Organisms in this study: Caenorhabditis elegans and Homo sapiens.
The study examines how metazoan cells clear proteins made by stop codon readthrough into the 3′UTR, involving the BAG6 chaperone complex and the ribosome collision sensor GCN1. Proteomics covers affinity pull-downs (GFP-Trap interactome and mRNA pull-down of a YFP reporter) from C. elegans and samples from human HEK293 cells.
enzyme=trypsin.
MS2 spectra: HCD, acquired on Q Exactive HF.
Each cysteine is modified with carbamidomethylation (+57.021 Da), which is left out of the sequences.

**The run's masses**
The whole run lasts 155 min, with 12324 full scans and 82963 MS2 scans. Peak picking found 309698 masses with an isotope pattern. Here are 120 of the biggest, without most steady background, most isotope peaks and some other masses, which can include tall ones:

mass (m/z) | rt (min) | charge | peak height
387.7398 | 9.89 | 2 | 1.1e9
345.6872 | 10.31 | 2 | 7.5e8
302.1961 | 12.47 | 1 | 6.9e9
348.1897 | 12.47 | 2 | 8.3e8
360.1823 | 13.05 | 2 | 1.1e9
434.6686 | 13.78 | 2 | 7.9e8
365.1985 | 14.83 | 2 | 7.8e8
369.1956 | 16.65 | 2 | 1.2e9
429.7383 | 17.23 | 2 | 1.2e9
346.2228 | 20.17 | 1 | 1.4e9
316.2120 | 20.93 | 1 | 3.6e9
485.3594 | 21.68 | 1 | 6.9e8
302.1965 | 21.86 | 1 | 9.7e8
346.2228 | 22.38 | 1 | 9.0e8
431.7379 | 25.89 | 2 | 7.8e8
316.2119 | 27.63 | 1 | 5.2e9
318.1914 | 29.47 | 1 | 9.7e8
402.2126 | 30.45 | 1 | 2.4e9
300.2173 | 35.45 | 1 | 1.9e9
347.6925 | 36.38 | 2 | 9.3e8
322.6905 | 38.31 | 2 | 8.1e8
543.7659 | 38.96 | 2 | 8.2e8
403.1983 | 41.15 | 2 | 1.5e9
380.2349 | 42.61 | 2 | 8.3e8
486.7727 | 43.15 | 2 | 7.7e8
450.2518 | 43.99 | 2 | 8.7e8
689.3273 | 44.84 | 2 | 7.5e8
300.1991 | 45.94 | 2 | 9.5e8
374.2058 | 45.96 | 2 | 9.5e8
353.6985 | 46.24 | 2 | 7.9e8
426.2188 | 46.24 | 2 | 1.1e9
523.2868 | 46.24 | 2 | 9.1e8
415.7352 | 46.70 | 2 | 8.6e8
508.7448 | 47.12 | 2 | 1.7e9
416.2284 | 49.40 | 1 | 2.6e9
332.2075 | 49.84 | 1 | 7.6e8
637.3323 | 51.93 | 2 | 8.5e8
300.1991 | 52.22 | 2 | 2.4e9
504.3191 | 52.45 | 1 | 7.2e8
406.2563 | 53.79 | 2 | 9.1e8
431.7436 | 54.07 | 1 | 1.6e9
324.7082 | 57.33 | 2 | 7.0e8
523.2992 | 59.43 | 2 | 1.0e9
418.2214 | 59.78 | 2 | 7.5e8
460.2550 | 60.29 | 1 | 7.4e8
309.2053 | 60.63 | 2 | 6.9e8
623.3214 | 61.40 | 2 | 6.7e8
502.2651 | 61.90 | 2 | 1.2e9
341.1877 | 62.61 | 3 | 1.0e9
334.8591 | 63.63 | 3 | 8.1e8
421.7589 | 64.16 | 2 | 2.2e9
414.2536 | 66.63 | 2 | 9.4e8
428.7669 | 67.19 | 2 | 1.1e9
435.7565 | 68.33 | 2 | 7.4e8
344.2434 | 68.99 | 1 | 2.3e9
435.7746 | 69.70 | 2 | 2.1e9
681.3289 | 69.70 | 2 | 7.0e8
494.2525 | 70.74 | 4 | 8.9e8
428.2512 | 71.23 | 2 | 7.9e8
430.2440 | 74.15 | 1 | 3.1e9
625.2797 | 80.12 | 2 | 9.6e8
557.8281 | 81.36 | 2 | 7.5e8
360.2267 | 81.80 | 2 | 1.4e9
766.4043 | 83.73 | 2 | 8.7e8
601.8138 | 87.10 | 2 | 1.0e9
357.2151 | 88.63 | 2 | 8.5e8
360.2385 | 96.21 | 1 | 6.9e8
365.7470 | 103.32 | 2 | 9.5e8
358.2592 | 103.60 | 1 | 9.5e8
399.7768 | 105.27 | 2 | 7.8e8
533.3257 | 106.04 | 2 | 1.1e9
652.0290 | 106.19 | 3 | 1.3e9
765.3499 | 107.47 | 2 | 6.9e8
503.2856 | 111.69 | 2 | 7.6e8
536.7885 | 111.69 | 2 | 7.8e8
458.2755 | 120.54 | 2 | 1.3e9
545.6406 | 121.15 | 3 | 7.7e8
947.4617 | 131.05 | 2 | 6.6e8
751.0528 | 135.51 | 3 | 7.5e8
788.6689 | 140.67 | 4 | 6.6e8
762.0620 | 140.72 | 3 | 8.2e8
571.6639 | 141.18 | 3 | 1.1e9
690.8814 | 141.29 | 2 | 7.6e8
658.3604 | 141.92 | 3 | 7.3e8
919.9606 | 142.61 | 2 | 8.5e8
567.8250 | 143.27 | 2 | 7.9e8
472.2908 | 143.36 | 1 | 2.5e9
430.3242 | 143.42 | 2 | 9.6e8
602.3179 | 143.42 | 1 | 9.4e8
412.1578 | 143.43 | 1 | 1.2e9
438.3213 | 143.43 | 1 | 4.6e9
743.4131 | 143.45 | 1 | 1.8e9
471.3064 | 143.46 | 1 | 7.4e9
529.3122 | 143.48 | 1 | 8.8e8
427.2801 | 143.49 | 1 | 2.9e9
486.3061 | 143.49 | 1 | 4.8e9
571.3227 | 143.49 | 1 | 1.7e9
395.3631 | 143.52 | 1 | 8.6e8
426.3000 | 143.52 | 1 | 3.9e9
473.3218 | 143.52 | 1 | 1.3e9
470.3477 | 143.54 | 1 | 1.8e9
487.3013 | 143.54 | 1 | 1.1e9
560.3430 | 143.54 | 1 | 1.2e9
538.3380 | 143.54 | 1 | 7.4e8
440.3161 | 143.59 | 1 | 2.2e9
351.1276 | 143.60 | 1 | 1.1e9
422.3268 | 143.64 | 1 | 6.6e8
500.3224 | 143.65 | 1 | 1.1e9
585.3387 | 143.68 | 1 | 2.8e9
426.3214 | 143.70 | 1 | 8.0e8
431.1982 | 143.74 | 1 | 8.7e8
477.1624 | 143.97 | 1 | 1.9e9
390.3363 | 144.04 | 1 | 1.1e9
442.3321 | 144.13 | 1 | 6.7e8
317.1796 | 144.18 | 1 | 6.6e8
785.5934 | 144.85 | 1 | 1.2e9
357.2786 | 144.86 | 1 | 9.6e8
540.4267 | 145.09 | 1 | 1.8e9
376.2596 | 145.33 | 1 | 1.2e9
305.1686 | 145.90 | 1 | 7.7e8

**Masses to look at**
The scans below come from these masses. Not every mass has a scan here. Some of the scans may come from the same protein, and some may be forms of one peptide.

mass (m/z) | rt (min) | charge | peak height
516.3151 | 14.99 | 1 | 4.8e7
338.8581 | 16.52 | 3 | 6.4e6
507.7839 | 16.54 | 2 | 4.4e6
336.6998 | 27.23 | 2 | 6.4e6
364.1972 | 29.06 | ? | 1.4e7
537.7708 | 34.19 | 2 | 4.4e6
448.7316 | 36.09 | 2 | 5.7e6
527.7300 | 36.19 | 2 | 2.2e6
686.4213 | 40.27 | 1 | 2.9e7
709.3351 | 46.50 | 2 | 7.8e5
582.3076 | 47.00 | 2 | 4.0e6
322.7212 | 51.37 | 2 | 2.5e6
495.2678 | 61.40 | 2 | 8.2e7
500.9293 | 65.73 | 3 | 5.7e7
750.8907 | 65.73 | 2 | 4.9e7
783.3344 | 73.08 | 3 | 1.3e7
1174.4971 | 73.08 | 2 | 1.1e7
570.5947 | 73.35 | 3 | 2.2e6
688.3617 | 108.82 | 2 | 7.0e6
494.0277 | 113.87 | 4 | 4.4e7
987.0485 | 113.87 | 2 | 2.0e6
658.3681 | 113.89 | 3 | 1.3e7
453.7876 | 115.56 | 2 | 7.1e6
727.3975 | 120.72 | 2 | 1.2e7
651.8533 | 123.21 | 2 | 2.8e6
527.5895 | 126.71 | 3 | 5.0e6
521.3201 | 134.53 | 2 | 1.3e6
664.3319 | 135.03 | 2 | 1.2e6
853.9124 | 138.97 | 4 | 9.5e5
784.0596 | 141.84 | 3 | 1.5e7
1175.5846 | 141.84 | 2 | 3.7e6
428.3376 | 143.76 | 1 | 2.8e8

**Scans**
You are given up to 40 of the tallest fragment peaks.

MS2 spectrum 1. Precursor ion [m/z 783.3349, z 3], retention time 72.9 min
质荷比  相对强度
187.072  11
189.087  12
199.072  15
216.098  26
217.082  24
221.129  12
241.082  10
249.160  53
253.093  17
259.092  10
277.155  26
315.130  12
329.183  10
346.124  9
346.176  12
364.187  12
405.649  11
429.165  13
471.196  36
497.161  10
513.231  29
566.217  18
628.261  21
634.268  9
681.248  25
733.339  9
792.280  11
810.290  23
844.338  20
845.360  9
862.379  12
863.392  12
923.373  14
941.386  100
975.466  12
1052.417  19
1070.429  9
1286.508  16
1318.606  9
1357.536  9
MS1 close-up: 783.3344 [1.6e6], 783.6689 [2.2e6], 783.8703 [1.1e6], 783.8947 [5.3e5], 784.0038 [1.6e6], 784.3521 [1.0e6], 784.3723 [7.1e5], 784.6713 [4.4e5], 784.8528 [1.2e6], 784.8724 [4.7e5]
Annotation: int. GE at 187.072, int. SE-CO at 189.087, int. SE-H2O at 199.072, int. SAG at 216.098, int. SE at 217.082, int. EE-H2O at 241.082, a2 at 249.160, int. DH at 253.093, int. EE at 259.092, b2 at 277.155, int. QGE at 315.130, int. SEE at 346.124, b3-H2O at 346.176, b3 at 364.187, int. PSED at 429.165, y8(2+) at 471.196, int. EDHD at 497.161, y4 at 513.231, int. PSEDH at 566.217, y5 at 628.261, int. PSEDHD at 681.248, y7 at 844.338, b9 at 863.392, y8-H2O at 923.373, y8 at 941.386, y9-H2O at 1052.417, y9 at 1070.429, y11 at 1286.508, y12 at 1357.536
Assignment: LYSAGGQGEQASEEPSEDHDEL
ID confidence: fairly confident, 90%

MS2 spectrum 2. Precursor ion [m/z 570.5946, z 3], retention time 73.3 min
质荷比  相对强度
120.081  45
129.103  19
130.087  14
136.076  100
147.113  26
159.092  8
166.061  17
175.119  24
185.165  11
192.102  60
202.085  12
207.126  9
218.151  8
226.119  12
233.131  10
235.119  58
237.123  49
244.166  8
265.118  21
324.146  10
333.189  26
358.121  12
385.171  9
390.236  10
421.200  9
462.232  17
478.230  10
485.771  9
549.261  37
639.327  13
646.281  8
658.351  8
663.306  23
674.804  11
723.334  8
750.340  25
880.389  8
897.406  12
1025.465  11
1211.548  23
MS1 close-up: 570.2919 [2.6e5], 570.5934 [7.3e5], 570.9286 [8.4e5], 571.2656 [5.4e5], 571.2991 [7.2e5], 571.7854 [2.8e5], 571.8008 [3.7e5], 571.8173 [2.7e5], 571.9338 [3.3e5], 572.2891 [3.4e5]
Annotation: immonium F at 120.081, immonium Y at 136.076, immonium W at 159.092, y1 at 175.119, int. SN at 202.085, int. PH-CO at 207.126, int. PH at 235.119, a2 at 237.123, b2 at 265.118, int. HW at 324.146, y3 at 333.189, int. PHW at 421.200, y4 at 462.232, y5 at 549.261, y6-NH3 at 646.281, y6 at 663.306, y11(2+) at 674.804, y12(2+) at 723.334, y7 at 750.340, y8 at 897.406, y9 at 1025.465, y10 at 1211.548
Assignment: YTPHWQFSNSEASR
ID confidence: confident, 99%

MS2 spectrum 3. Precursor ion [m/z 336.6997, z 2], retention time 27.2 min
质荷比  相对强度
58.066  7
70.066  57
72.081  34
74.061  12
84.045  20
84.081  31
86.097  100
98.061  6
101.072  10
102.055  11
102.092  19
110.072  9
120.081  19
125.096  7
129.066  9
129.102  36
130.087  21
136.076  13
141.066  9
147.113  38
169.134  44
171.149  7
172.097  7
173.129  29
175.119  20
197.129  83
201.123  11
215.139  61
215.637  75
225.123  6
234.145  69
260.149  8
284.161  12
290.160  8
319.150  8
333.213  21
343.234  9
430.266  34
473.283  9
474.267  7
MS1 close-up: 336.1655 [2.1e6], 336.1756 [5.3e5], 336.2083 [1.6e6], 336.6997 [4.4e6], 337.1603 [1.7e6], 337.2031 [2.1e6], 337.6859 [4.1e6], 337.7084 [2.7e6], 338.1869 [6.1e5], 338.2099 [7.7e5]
Annotation: nothing assigned
Assignment: no peptide assigned

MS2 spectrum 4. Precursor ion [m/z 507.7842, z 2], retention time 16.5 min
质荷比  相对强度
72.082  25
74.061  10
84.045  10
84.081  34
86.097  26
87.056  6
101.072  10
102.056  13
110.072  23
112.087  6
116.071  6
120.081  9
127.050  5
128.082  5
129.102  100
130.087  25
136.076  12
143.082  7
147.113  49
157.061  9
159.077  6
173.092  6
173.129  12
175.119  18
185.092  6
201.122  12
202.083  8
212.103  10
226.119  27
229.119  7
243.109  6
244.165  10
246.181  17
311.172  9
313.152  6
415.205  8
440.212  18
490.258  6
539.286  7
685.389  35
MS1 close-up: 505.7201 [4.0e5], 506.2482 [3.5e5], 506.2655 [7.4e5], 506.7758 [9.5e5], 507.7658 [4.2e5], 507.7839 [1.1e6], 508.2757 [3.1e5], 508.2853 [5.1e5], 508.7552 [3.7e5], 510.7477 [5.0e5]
Annotation: immonium V at 72.082, immonium E-H2O at 84.045, immonium K-NH3 at 84.081, immonium N at 87.056, immonium E at 102.056, y1-H2O at 129.102, y1-NH3 at 130.087, y1 at 147.113, b2 at 202.083, y2 at 246.181, int. PNV at 311.172, b3-NH3 at 313.152, int. PNVE at 440.212, int. PNVEV at 539.286, y6 at 685.389
Assignment: SNKPNVEVK
ID confidence: confident, 99%

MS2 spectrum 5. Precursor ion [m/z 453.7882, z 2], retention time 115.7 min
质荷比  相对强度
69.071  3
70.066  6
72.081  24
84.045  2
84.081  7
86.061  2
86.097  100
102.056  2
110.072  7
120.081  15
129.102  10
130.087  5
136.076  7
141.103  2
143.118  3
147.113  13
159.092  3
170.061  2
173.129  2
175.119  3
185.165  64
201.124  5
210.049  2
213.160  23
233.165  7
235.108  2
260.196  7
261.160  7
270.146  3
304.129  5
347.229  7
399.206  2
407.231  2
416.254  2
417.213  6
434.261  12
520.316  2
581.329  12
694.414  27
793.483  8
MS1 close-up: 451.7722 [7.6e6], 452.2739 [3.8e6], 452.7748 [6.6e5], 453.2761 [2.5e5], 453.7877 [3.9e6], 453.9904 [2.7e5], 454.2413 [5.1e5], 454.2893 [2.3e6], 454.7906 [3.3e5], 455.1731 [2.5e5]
Annotation: immonium V at 72.081, immonium K-NH3 at 84.081, immonium L/I at 86.097, immonium F at 120.081, y1-H2O at 129.102, y1-NH3 at 130.087, y1 at 147.113, int. SL-CO at 173.129, a2 at 185.165, int. SL at 201.124, b2 at 213.160, int. LF-CO at 233.165, int. FS at 235.108, y2 at 260.196, int. LF at 261.160, y3 at 347.229, y4-H2O at 416.254, y4 at 434.261, y5 at 581.329, y6 at 694.414, y7 at 793.483
Assignment: IVLFSSLK
ID confidence: confident, 99%

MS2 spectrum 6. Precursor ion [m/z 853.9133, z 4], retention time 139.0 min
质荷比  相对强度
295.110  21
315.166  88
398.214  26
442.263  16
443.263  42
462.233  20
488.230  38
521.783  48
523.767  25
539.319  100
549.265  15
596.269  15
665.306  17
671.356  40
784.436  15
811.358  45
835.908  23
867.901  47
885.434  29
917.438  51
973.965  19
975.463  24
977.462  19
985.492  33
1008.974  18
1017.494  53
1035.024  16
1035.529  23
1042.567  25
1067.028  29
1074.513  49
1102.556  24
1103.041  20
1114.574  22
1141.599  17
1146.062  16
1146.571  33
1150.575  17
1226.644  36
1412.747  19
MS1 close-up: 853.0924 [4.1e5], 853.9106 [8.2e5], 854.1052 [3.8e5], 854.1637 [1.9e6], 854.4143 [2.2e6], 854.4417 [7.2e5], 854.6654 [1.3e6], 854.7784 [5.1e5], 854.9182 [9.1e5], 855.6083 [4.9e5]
Annotation: b3 at 315.166, y3 at 398.214, b4 at 462.233, b5 at 549.265, y11(2+) at 665.306, y13(2+) at 811.358, y14-CH4SO(2+) at 835.908, y14(2+) at 867.901, y15-CH4SO(2+) at 885.434, y15(2+) at 917.438, y17-CH4SO(2+) at 985.492, y17-NH3(2+) at 1008.974, y17(2+) at 1017.494, y18-CH4SO(2+) at 1035.024, y18-CH4SO(2+) 13C at 1035.529, y18(2+) at 1067.028, y19(2+) at 1102.556, y20(2+) at 1146.062, y20(2+) 13C at 1146.571
Assignment: SQVFSTAADSQSAVSIVIYEGERPM(+15.99)VMDNHK
ID confidence: tentative, 45%
Close rivals: SQVFSTAADSQSAVSIVIYEGERPMVM(+15.99)DNHK (tentative, 40%)
The site of the modification is ambiguous.

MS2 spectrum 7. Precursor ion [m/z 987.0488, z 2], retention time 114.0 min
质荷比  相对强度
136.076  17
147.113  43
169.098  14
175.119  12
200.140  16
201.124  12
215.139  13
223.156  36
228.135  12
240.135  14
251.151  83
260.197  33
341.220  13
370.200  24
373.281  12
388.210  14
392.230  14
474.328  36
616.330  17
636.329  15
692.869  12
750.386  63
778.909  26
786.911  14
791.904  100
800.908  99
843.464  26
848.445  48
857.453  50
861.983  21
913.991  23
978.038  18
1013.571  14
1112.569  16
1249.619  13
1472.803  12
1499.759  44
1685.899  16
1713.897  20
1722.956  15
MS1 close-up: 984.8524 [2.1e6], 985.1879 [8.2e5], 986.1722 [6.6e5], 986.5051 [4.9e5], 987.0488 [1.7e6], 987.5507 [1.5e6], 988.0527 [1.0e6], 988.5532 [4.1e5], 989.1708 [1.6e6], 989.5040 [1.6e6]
Annotation: y1 at 147.113, int. TL at 215.139, a2 at 223.156, b2 at 251.151, y2 at 260.197, b3-H2O at 370.200, y3 at 373.281, b3 at 388.210, y4 at 474.328, b11(2+) at 636.329, b12(2+) at 692.869, b13(2+) at 750.386, b14-H2O(2+) at 791.904, b14(2+) at 800.908, b15-H2O(2+) at 848.445, b15(2+) at 857.453, y15(2+) at 861.983, b16(2+) at 913.991, p-H2O(2+) at 978.038, b9 at 1013.571, y13 at 1472.803, b13 at 1499.759, a15 at 1685.899, b15 at 1713.897, y15 at 1722.956
Assignment: HLHLAIRGDEELDTLIK
ID confidence: confident, 99%

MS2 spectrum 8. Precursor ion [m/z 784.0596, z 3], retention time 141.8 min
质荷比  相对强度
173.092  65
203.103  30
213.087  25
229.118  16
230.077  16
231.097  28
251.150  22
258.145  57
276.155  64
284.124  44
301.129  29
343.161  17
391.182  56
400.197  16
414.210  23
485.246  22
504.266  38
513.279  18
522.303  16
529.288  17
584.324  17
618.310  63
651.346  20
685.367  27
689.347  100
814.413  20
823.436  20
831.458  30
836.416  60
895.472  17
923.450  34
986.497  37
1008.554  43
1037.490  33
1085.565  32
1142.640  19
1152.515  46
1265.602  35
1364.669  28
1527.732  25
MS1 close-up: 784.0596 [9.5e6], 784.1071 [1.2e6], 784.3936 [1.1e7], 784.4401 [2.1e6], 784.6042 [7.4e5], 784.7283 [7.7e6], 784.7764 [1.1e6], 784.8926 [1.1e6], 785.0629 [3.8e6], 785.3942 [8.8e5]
Annotation: b2 at 173.092, int. TE-CO at 203.103, int. TE-H2O at 213.087, int. ID at 229.118, int. DN at 230.077, int. TE at 231.097, int. LH at 251.150, y2-H2O at 258.145, y2 at 276.155, b3-H2O at 284.124, int. HY at 301.129, int. IDN at 343.161, y3 at 391.182, int. HYV at 400.197, y4 at 504.266, int. LHYV at 513.279, y5 at 618.310, y6 at 689.347, b8 at 823.436, y7 at 836.416, y8 at 923.450, b9 at 986.497, y9 at 1037.490, b10 at 1085.565, y10 at 1152.515, y11 at 1265.602, y12 at 1364.669, y13 at 1527.732
Assignment: ATETGLLHYVIDNSFANLDEK
ID confidence: confident, 99%

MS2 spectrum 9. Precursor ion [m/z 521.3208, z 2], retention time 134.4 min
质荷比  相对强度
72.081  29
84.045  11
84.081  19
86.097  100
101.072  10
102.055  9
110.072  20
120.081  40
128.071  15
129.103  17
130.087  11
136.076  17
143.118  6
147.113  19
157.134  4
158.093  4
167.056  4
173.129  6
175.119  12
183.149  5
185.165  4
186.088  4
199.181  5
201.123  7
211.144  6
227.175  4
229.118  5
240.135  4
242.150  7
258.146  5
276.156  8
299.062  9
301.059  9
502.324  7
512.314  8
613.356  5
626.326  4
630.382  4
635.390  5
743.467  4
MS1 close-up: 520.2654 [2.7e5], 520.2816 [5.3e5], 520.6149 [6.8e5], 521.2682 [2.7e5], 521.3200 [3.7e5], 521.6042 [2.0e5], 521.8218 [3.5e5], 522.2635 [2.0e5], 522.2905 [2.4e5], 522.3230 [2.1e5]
Annotation: immonium V at 72.081, immonium E-H2O at 84.045, immonium K-NH3 at 84.081, immonium L/I at 86.097, a1 at 101.072, immonium E at 102.055, y1-H2O at 129.103, y1-NH3 at 130.087, y1 at 147.113, int. II-CO at 199.181, int. II at 227.175, int. LQ at 242.150, y2-H2O at 258.146, y2 at 276.156, y4 at 502.324, p-H2O(2+) at 512.314, y5-NH3 at 613.356, y5 at 630.382, b6-H2O at 635.390, y6 at 743.467
Assignment: QVALQIIEK
ID confidence: confident, 99%

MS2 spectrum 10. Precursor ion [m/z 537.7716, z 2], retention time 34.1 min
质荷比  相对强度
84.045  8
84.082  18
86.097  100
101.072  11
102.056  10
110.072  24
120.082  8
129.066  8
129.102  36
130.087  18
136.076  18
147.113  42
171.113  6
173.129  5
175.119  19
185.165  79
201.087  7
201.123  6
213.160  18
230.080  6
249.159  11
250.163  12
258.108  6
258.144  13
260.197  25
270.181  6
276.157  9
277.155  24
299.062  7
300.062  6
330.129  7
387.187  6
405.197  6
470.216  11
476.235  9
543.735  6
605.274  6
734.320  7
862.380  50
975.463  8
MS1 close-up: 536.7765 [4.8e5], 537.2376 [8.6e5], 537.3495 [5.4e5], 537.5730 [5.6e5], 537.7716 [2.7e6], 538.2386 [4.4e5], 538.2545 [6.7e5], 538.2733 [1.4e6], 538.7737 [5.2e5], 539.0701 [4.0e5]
Annotation: immonium E-H2O at 84.045, immonium K-NH3 at 84.082, immonium L/I at 86.097, int. GA-CO at 101.072, immonium E at 102.056, int. GA at 129.066, y1-H2O at 129.102, y1-NH3 at 130.087, y1 at 147.113, int. LG at 171.113, a2 at 185.165, int. AE at 201.087, b2 at 213.160, int. GAE at 258.108, y2-H2O at 258.144, b3 at 270.181, y2 at 276.157, int. AEE at 330.129, y3-H2O at 387.187, y3 at 405.197, y4 at 476.235, y5 at 605.274, y6 at 734.320, y8 at 862.380, y9 at 975.463
Assignment: VLGAEEAEEK
ID confidence: confident, 99%

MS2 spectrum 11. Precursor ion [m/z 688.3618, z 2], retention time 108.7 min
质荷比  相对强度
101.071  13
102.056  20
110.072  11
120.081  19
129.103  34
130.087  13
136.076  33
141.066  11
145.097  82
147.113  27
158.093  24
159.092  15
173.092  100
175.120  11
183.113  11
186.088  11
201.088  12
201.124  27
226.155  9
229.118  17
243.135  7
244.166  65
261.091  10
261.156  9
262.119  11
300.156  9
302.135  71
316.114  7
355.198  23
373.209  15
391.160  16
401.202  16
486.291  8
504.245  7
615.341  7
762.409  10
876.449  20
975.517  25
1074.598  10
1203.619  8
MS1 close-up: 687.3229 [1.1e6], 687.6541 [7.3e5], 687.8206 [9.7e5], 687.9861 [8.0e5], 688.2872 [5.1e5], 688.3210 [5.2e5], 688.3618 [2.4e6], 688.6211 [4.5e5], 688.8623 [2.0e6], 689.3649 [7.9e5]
Annotation: immonium E at 102.056, immonium F at 120.081, y1-H2O at 129.103, y1-NH3 at 130.087, a2 at 145.097, y1 at 147.113, b2 at 173.092, int. AE at 201.088, int. EV-CO at 201.124, y2-H2O at 226.155, int. EV at 229.118, int. EL at 243.135, y2 at 244.166, int. NF at 262.119, int. AEV at 300.156, b3 at 302.135, y3-H2O at 355.198, y3 at 373.209, int. NFE at 391.160, b4 at 401.202, y4 at 486.291, int. NFEL at 504.245, y5 at 615.341, y6 at 762.409, y7 at 876.449, y8 at 975.517, y10 at 1203.619
Assignment: TAEVVNFELEPK
ID confidence: confident, 99%

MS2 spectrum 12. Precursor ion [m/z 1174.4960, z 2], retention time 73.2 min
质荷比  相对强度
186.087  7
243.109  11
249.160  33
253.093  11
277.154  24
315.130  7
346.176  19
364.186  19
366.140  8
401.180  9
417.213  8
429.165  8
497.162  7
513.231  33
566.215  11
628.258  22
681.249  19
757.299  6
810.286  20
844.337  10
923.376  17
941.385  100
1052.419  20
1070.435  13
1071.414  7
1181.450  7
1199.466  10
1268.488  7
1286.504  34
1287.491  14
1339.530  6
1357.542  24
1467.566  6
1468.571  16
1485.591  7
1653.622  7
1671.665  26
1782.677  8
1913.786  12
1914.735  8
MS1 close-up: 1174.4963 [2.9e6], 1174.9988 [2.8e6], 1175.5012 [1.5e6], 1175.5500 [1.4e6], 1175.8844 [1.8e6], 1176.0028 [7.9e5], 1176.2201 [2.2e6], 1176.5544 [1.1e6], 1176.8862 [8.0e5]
Same neutral mass as scan 1, at another charge and at about the same time. Shared peaks include scan 1's b3, y4, y5, y7, y8, y9, y11 and y12.
Annotation: int. GQ at 186.087, int. GGQ at 243.109, a2 at 249.160, int. DH at 253.093, b2 at 277.154, int. QGE at 315.130, b3-H2O at 346.176, b3 at 364.186, b4-H2O at 417.213, int. PSED at 429.165, int. EDHD at 497.162, y4 at 513.231, y5 at 628.258, int. PSEDHD at 681.249, y6 at 757.299, y7 at 844.337, y8-H2O at 923.376, y8 at 941.385, y9-H2O at 1052.419, y9 at 1070.435, y10-H2O at 1181.450, y10 at 1199.466, y11-H2O at 1268.488, y11 at 1286.504, y12-H2O at 1339.530, y12 at 1357.542, y13-H2O at 1467.566, y13-NH3 at 1468.571, y13 at 1485.591, y15 at 1671.665, y16-NH3 at 1782.677, y18 at 1913.786
Assignment: LYSAGGQGEQASEEPSEDHDEL
ID confidence: confident, 99%

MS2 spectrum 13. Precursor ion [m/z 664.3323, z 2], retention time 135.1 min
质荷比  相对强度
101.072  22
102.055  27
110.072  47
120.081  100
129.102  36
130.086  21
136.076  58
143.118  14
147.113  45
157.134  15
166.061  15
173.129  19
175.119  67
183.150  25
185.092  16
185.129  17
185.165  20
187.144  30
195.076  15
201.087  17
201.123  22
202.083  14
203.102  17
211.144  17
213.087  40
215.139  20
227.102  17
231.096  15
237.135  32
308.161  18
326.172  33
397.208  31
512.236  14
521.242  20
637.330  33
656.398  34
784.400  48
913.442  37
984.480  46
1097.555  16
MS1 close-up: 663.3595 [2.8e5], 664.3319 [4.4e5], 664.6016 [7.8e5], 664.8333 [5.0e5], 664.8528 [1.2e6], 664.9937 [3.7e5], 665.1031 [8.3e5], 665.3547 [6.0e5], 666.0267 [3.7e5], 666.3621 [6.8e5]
Annotation: a1 at 102.055, immonium F at 120.081, int. LA-CO at 157.134, y1 at 175.119, int. LA at 185.129, int. TL-CO at 187.144, int. AE at 201.087, a2 at 203.102, b2-H2O at 213.087, int. TL at 215.139, b2 at 231.096, b3-H2O at 326.172, b4-H2O at 397.208, y5 at 637.330, y6 at 784.400, y7 at 913.442, y8 at 984.480, y9 at 1097.555
Assignment: ETLAEFSFIDR
ID confidence: confident, 99%

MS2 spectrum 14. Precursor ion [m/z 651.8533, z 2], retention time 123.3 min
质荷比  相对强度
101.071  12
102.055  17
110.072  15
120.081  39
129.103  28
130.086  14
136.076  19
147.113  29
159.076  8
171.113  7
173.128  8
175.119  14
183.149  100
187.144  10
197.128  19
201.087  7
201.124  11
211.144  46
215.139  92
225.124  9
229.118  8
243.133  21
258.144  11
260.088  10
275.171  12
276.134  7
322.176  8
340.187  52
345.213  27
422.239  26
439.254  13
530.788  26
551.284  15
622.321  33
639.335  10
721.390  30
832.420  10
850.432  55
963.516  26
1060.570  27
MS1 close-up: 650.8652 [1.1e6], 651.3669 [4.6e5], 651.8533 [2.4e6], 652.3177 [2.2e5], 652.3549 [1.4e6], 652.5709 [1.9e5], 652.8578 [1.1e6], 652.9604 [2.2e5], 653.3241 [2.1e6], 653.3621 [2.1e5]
Annotation: immonium Q at 101.071, a1 at 102.055, immonium F at 120.081, y1-H2O at 129.103, y1-NH3 at 130.086, y1 at 147.113, int. VA at 171.113, int. LP-CO at 183.149, int. AE at 201.087, int. EV-CO at 201.124, int. LP at 211.144, a2 at 215.139, b2-H2O at 225.124, int. EV at 229.118, b2 at 243.133, y2-NH3 at 258.144, y2 at 275.171, int. FQ at 276.134, b3-H2O at 322.176, b3 at 340.187, y3 at 422.239, int. PLEV at 439.254, y9(2+) at 530.788, y4 at 551.284, y5 at 622.321, int. PLEVAE at 639.335, y6 at 721.390, y7-H2O at 832.420, y7 at 850.432, y8 at 963.516, y9 at 1060.570
Assignment: ELPLEVAEFQK
ID confidence: confident, 99%

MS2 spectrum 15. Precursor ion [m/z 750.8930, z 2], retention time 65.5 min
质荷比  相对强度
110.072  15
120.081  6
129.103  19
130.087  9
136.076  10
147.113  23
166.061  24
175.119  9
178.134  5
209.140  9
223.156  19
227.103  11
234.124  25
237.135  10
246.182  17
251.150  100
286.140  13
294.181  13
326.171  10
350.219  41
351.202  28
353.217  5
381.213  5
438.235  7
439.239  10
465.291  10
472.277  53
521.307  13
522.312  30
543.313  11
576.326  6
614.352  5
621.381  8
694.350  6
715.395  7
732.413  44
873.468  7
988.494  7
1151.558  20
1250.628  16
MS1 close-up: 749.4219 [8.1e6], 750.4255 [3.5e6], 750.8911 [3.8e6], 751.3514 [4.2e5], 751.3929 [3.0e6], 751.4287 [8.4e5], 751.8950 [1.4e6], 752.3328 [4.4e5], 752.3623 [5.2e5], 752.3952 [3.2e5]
Annotation: immonium H at 110.072, y1-H2O at 129.103, y1-NH3 at 130.087, immonium Y at 136.076, y1 at 147.113, int. HV-CO at 209.140, a2 at 223.156, int. PE at 227.103, int. HV at 237.135, y2 at 246.182, b2 at 251.150, int. PEV at 326.171, b3 at 350.219, y4 at 472.277, y5 at 543.313, y6 at 614.352, y13(2+) at 694.350, y7 at 715.395, y9 at 873.468, y10 at 988.494, y11 at 1151.558, y12 at 1250.628
Assignment: LHVYDSATAAPEVK
ID confidence: confident, 99%

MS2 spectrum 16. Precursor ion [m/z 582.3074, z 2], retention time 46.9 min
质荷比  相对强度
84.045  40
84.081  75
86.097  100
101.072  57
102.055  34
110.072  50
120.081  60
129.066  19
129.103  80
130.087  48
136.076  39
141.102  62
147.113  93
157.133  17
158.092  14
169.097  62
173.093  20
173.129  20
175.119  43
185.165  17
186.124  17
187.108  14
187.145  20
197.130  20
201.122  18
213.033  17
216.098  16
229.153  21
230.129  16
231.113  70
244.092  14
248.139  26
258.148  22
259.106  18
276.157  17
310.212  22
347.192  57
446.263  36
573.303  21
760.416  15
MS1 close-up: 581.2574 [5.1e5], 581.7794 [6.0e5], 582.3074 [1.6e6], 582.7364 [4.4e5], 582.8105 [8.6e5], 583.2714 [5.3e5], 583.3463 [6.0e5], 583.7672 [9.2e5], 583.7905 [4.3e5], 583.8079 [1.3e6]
Annotation: immonium E-H2O at 84.045, immonium K-NH3 at 84.081, a1 at 101.072, immonium E at 102.055, immonium F at 120.081, y1-H2O at 129.103, y1-NH3 at 130.087, y1 at 147.113, a2 at 248.139, y2-H2O at 258.148, b2-NH3 at 259.106, y2 at 276.157, y3 at 347.192, y4 at 446.263, p-H2O(2+) at 573.303, y7 at 760.416
Assignment: QFQNTVVAEK
ID confidence: confident, 99%

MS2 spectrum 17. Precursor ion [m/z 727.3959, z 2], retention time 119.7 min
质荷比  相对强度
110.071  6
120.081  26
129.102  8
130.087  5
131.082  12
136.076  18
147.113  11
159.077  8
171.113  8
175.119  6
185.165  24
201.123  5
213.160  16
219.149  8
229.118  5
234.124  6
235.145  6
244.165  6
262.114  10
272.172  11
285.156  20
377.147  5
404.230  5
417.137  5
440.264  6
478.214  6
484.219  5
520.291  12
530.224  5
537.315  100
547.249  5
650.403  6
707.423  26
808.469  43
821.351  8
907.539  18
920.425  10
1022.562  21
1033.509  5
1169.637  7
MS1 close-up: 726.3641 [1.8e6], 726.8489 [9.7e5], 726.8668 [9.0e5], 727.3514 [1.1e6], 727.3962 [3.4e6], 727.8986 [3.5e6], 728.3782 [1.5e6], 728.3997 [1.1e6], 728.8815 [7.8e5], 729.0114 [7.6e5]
Annotation: immonium F at 120.081, int. TG-CO at 131.082, int. TG at 159.077, b2 at 171.113, y1 at 175.119, int. VT at 201.123, y2 at 272.172, b3 at 285.156, int. NFD at 377.147, y4 at 440.264, y5-NH3 at 520.291, b5-NH3 at 530.224, y5 at 537.315, b5 at 547.249, y6 at 650.403, y7 at 707.423, y8 at 808.469, y9 at 907.539, y10 at 1022.562, y11 at 1169.637
Assignment: LGNFDVTGIPPAPR
ID confidence: confident, 99%

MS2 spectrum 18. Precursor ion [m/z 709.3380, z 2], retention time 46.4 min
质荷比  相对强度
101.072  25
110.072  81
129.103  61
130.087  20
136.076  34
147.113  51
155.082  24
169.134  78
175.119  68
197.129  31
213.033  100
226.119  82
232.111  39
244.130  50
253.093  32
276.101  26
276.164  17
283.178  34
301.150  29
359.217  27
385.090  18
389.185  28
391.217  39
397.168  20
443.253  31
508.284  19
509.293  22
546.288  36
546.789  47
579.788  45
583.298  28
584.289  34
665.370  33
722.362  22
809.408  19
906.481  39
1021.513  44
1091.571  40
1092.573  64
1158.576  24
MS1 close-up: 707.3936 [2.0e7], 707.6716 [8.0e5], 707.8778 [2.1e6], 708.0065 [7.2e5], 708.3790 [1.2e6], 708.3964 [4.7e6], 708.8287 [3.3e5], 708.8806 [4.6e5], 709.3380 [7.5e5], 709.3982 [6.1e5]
Annotation: immonium Q at 101.072, immonium H at 110.072, immonium Y at 136.076, y1 at 175.119, a2 at 232.111, b3 at 397.168, y10(2+) at 579.788, y6 at 722.362, y8 at 906.481, y9 at 1021.513, y10 at 1158.576
Assignment: CVHDALNAAYQR
ID confidence: fairly confident, 90%

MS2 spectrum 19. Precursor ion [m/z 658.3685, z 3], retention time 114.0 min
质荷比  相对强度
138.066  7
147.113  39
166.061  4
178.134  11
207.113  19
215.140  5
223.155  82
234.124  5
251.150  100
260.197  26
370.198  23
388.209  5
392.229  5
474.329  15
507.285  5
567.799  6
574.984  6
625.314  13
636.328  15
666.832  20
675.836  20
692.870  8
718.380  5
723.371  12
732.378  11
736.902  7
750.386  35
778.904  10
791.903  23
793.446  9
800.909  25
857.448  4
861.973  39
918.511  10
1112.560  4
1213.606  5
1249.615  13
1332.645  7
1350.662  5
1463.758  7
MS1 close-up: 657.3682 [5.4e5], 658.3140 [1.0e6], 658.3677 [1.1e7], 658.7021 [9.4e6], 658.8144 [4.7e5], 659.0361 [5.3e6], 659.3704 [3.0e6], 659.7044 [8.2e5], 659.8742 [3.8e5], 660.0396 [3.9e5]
The same neutral mass as scan 7, at another charge and at about the same time. Recurring here: that scan's b12(2+), b13(2+), b14(2+), b15(2+), y1, y2, y4 and y15(2+).
Annotation: y1 at 147.113, int. TL at 215.140, a2 at 223.155, b2 at 251.150, y2 at 260.197, b3-H2O at 370.198, b3 at 388.209, y4 at 474.329, b9(2+) at 507.285, y15(3+) at 574.984, b11(2+) at 636.328, b12(2+) at 692.870, y13(2+) at 736.902, b13(2+) at 750.386, b14-H2O(2+) at 791.903, y14(2+) at 793.446, b14(2+) at 800.909, b15(2+) at 857.448, y15(2+) at 861.973, y16(2+) at 918.511
Assignment: HLHLAIRGDEELDTLIK
ID confidence: confident, 99%

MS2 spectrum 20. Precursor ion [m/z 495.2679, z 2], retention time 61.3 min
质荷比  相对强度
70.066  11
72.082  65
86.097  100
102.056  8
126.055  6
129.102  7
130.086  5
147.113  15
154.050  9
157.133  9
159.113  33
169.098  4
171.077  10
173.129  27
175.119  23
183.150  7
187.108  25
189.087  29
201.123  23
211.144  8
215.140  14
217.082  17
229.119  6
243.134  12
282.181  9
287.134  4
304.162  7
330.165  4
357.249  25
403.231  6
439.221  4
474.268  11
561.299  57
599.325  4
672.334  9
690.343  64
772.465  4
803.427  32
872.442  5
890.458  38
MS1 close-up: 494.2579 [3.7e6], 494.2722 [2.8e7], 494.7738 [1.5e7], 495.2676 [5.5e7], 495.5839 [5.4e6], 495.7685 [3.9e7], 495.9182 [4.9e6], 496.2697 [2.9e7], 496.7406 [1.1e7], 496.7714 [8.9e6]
Annotation: immonium V at 72.082, immonium L/I at 86.097, immonium E at 102.056, a2 at 159.113, b2-H2O at 169.098, int. SI-CO at 173.129, y1 at 175.119, b2 at 187.108, int. ES-CO at 189.087, int. SI at 201.123, int. IE-CO at 215.140, int. ES at 217.082, int. VE at 229.119, int. IE at 243.134, b3-H2O at 282.181, y2-NH3 at 287.134, y2 at 304.162, int. SIE at 330.165, y3 at 403.231, y4 at 474.268, y5 at 561.299, y6-H2O at 672.334, y6 at 690.343, y7 at 803.427, y8-H2O at 872.442, y8 at 890.458
Assignment: VSIESAVER
ID confidence: confident, 99%

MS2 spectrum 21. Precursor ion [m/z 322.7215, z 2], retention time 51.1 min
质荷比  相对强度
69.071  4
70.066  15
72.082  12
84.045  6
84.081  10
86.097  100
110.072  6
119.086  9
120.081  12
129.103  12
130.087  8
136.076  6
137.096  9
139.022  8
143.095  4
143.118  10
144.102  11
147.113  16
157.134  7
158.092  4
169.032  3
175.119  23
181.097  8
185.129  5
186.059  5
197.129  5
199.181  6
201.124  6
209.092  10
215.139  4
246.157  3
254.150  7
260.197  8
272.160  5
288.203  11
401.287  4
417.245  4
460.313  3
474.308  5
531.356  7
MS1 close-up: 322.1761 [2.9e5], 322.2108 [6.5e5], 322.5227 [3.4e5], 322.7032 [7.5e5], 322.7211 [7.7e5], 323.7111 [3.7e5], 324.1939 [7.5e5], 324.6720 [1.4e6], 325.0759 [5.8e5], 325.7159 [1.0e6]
Annotation: nothing assigned
Assignment: no reliable match

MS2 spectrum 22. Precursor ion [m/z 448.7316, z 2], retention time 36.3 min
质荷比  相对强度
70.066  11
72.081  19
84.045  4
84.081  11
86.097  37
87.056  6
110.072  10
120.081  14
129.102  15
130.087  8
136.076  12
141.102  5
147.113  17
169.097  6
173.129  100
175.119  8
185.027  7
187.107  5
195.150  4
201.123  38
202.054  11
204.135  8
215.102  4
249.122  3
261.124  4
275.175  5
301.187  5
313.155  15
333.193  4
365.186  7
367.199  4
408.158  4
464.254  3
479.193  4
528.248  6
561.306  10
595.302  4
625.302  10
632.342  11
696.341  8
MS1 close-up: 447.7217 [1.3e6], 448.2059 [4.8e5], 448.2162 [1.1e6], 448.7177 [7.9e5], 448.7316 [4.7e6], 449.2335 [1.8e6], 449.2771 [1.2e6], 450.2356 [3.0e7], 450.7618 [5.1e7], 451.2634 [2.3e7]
Annotation: immonium P at 70.066, immonium K-NH3 at 84.081, immonium L/I at 86.097, y1-H2O at 129.102, y1-NH3 at 130.087, immonium Y at 136.076, int. AP-CO at 141.102, y1 at 147.113, int. AP at 169.097, a2 at 173.129, b2 at 201.123, int. PY at 261.124, y3-CH4SO at 301.187, y5(2+) at 313.155, y3 at 365.186, int. PYM(+15.99) at 408.158, y4-CH4SO at 464.254, int. APYM(+15.99) at 479.193, y4 at 528.248, y5-CH4SO at 561.306, y5 at 625.302, y6-CH4SO at 632.342, y6 at 696.341
Assignment: SIAPYM(+15.99)AK
ID confidence: confident, 99%

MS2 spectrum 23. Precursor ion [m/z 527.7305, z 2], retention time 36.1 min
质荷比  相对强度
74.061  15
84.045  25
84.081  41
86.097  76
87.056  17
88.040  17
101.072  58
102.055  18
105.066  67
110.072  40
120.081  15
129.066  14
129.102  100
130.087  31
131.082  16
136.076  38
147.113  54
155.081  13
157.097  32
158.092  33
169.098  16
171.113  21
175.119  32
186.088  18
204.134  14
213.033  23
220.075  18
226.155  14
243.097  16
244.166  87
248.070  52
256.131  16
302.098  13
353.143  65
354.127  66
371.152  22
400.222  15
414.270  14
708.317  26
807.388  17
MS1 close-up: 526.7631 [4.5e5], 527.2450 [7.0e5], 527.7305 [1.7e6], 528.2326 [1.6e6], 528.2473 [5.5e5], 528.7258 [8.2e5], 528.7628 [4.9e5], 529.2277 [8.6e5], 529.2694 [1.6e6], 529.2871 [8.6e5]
Annotation: immonium K-NH3 at 84.081, immonium D at 88.040, y1-H2O at 129.102, y1-NH3 at 130.087, immonium Y at 136.076, y1 at 147.113, a2 at 220.075, y2-H2O at 226.155, y2 at 244.166, b2 at 248.070, int. ADD at 302.098, y6 at 708.317, y7 at 807.388
Assignment: SCVADDYPK
ID confidence: confident, 99%

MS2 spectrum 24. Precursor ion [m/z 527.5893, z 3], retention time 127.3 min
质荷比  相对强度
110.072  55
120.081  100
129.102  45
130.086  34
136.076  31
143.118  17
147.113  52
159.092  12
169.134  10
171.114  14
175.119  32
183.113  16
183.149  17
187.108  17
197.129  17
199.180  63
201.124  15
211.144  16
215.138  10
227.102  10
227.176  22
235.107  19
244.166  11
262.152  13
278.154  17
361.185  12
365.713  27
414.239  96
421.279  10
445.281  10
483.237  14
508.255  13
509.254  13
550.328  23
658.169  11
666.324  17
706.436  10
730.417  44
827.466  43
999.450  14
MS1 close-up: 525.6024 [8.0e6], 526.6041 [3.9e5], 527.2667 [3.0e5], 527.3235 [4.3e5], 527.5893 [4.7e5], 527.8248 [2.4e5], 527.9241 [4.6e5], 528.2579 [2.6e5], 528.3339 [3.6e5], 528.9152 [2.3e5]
Annotation: nothing assigned
Assignment: unidentified

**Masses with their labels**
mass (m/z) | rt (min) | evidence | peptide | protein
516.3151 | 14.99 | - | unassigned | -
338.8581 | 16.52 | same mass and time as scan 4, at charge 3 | SNKPNVEVK | hsp-4
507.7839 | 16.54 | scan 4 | SNKPNVEVK | hsp-4
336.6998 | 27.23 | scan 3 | unassigned | -
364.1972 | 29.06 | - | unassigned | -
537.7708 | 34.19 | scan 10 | VLGAEEAEEK | pgl-3
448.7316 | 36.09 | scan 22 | SIAPYM(+15.99)AK | ndua-8
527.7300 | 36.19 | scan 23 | SCVADDYPK | hphd-1
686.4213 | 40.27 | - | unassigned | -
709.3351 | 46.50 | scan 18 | CVHDALNAAYQR | atgp-1
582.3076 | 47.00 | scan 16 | QFQNTVVAEK | ahsa-1
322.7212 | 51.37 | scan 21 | unassigned | -
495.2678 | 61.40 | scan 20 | VSIESAVER | hsp-4
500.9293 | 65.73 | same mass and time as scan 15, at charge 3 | LHVYDSATAAPEVK | ndua-8
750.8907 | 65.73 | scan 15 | LHVYDSATAAPEVK | ndua-8
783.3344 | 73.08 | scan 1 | LYSAGGQGEQASEEPSEDHDEL | hsp-4
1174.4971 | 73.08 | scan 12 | LYSAGGQGEQASEEPSEDHDEL | hsp-4
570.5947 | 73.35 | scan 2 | YTPHWQFSNSEASR | atgp-1
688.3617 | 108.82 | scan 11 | TAEVVNFELEPK | atgp-1
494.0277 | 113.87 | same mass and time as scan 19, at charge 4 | HLHLAIRGDEELDTLIK | htz-1
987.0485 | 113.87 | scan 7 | HLHLAIRGDEELDTLIK | htz-1
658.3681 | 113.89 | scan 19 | HLHLAIRGDEELDTLIK | htz-1
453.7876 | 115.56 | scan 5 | IVLFSSLK | atgp-1
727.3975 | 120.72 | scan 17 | LGNFDVTGIPPAPR | hsp-4
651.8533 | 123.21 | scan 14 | ELPLEVAEFQK | ubh-4
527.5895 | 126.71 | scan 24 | unassigned | -
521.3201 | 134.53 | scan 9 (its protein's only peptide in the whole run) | QVALQIIEK | ABCA13 (rests on one peptide)
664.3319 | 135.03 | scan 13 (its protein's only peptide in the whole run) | ETLAEFSFIDR | chts-1 (rests on one peptide)
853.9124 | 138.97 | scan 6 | SQVFSTAADSQSAVSIVIYEGERPM(+15.99)VMDNHK (site uncertain) | hsp-4
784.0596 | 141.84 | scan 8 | ATETGLLHYVIDNSFANLDEK | atgp-1
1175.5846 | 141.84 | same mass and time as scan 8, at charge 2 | ATETGLLHYVIDNSFANLDEK | atgp-1
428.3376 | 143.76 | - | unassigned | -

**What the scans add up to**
- Scans 1, 4, 6, 12, 17 and 20: 5 peptides of Endoplasmic reticulum chaperone BiP homolog (hsp-4, P20163). These scans cover residues 126-134, 450-494, 594-602 and 636-657 of its 657 residues.
- Scans 2, 5, 8, 11 and 18: 5 peptides of alpha-glucosidase (atgp-1, Q9XVU3). These scans cover residues 29-40, 324-331, 340-360, 369-380 and 386-399 of its 613 residues.
- Scans 15 and 22: 2 peptides of NADH dehydrogenase [ubiquinone] 1 alpha subcomplex subunit 8 (ndua-8, Q9BL03). These scans cover residues 30-37 and 132-145 of its 183 residues.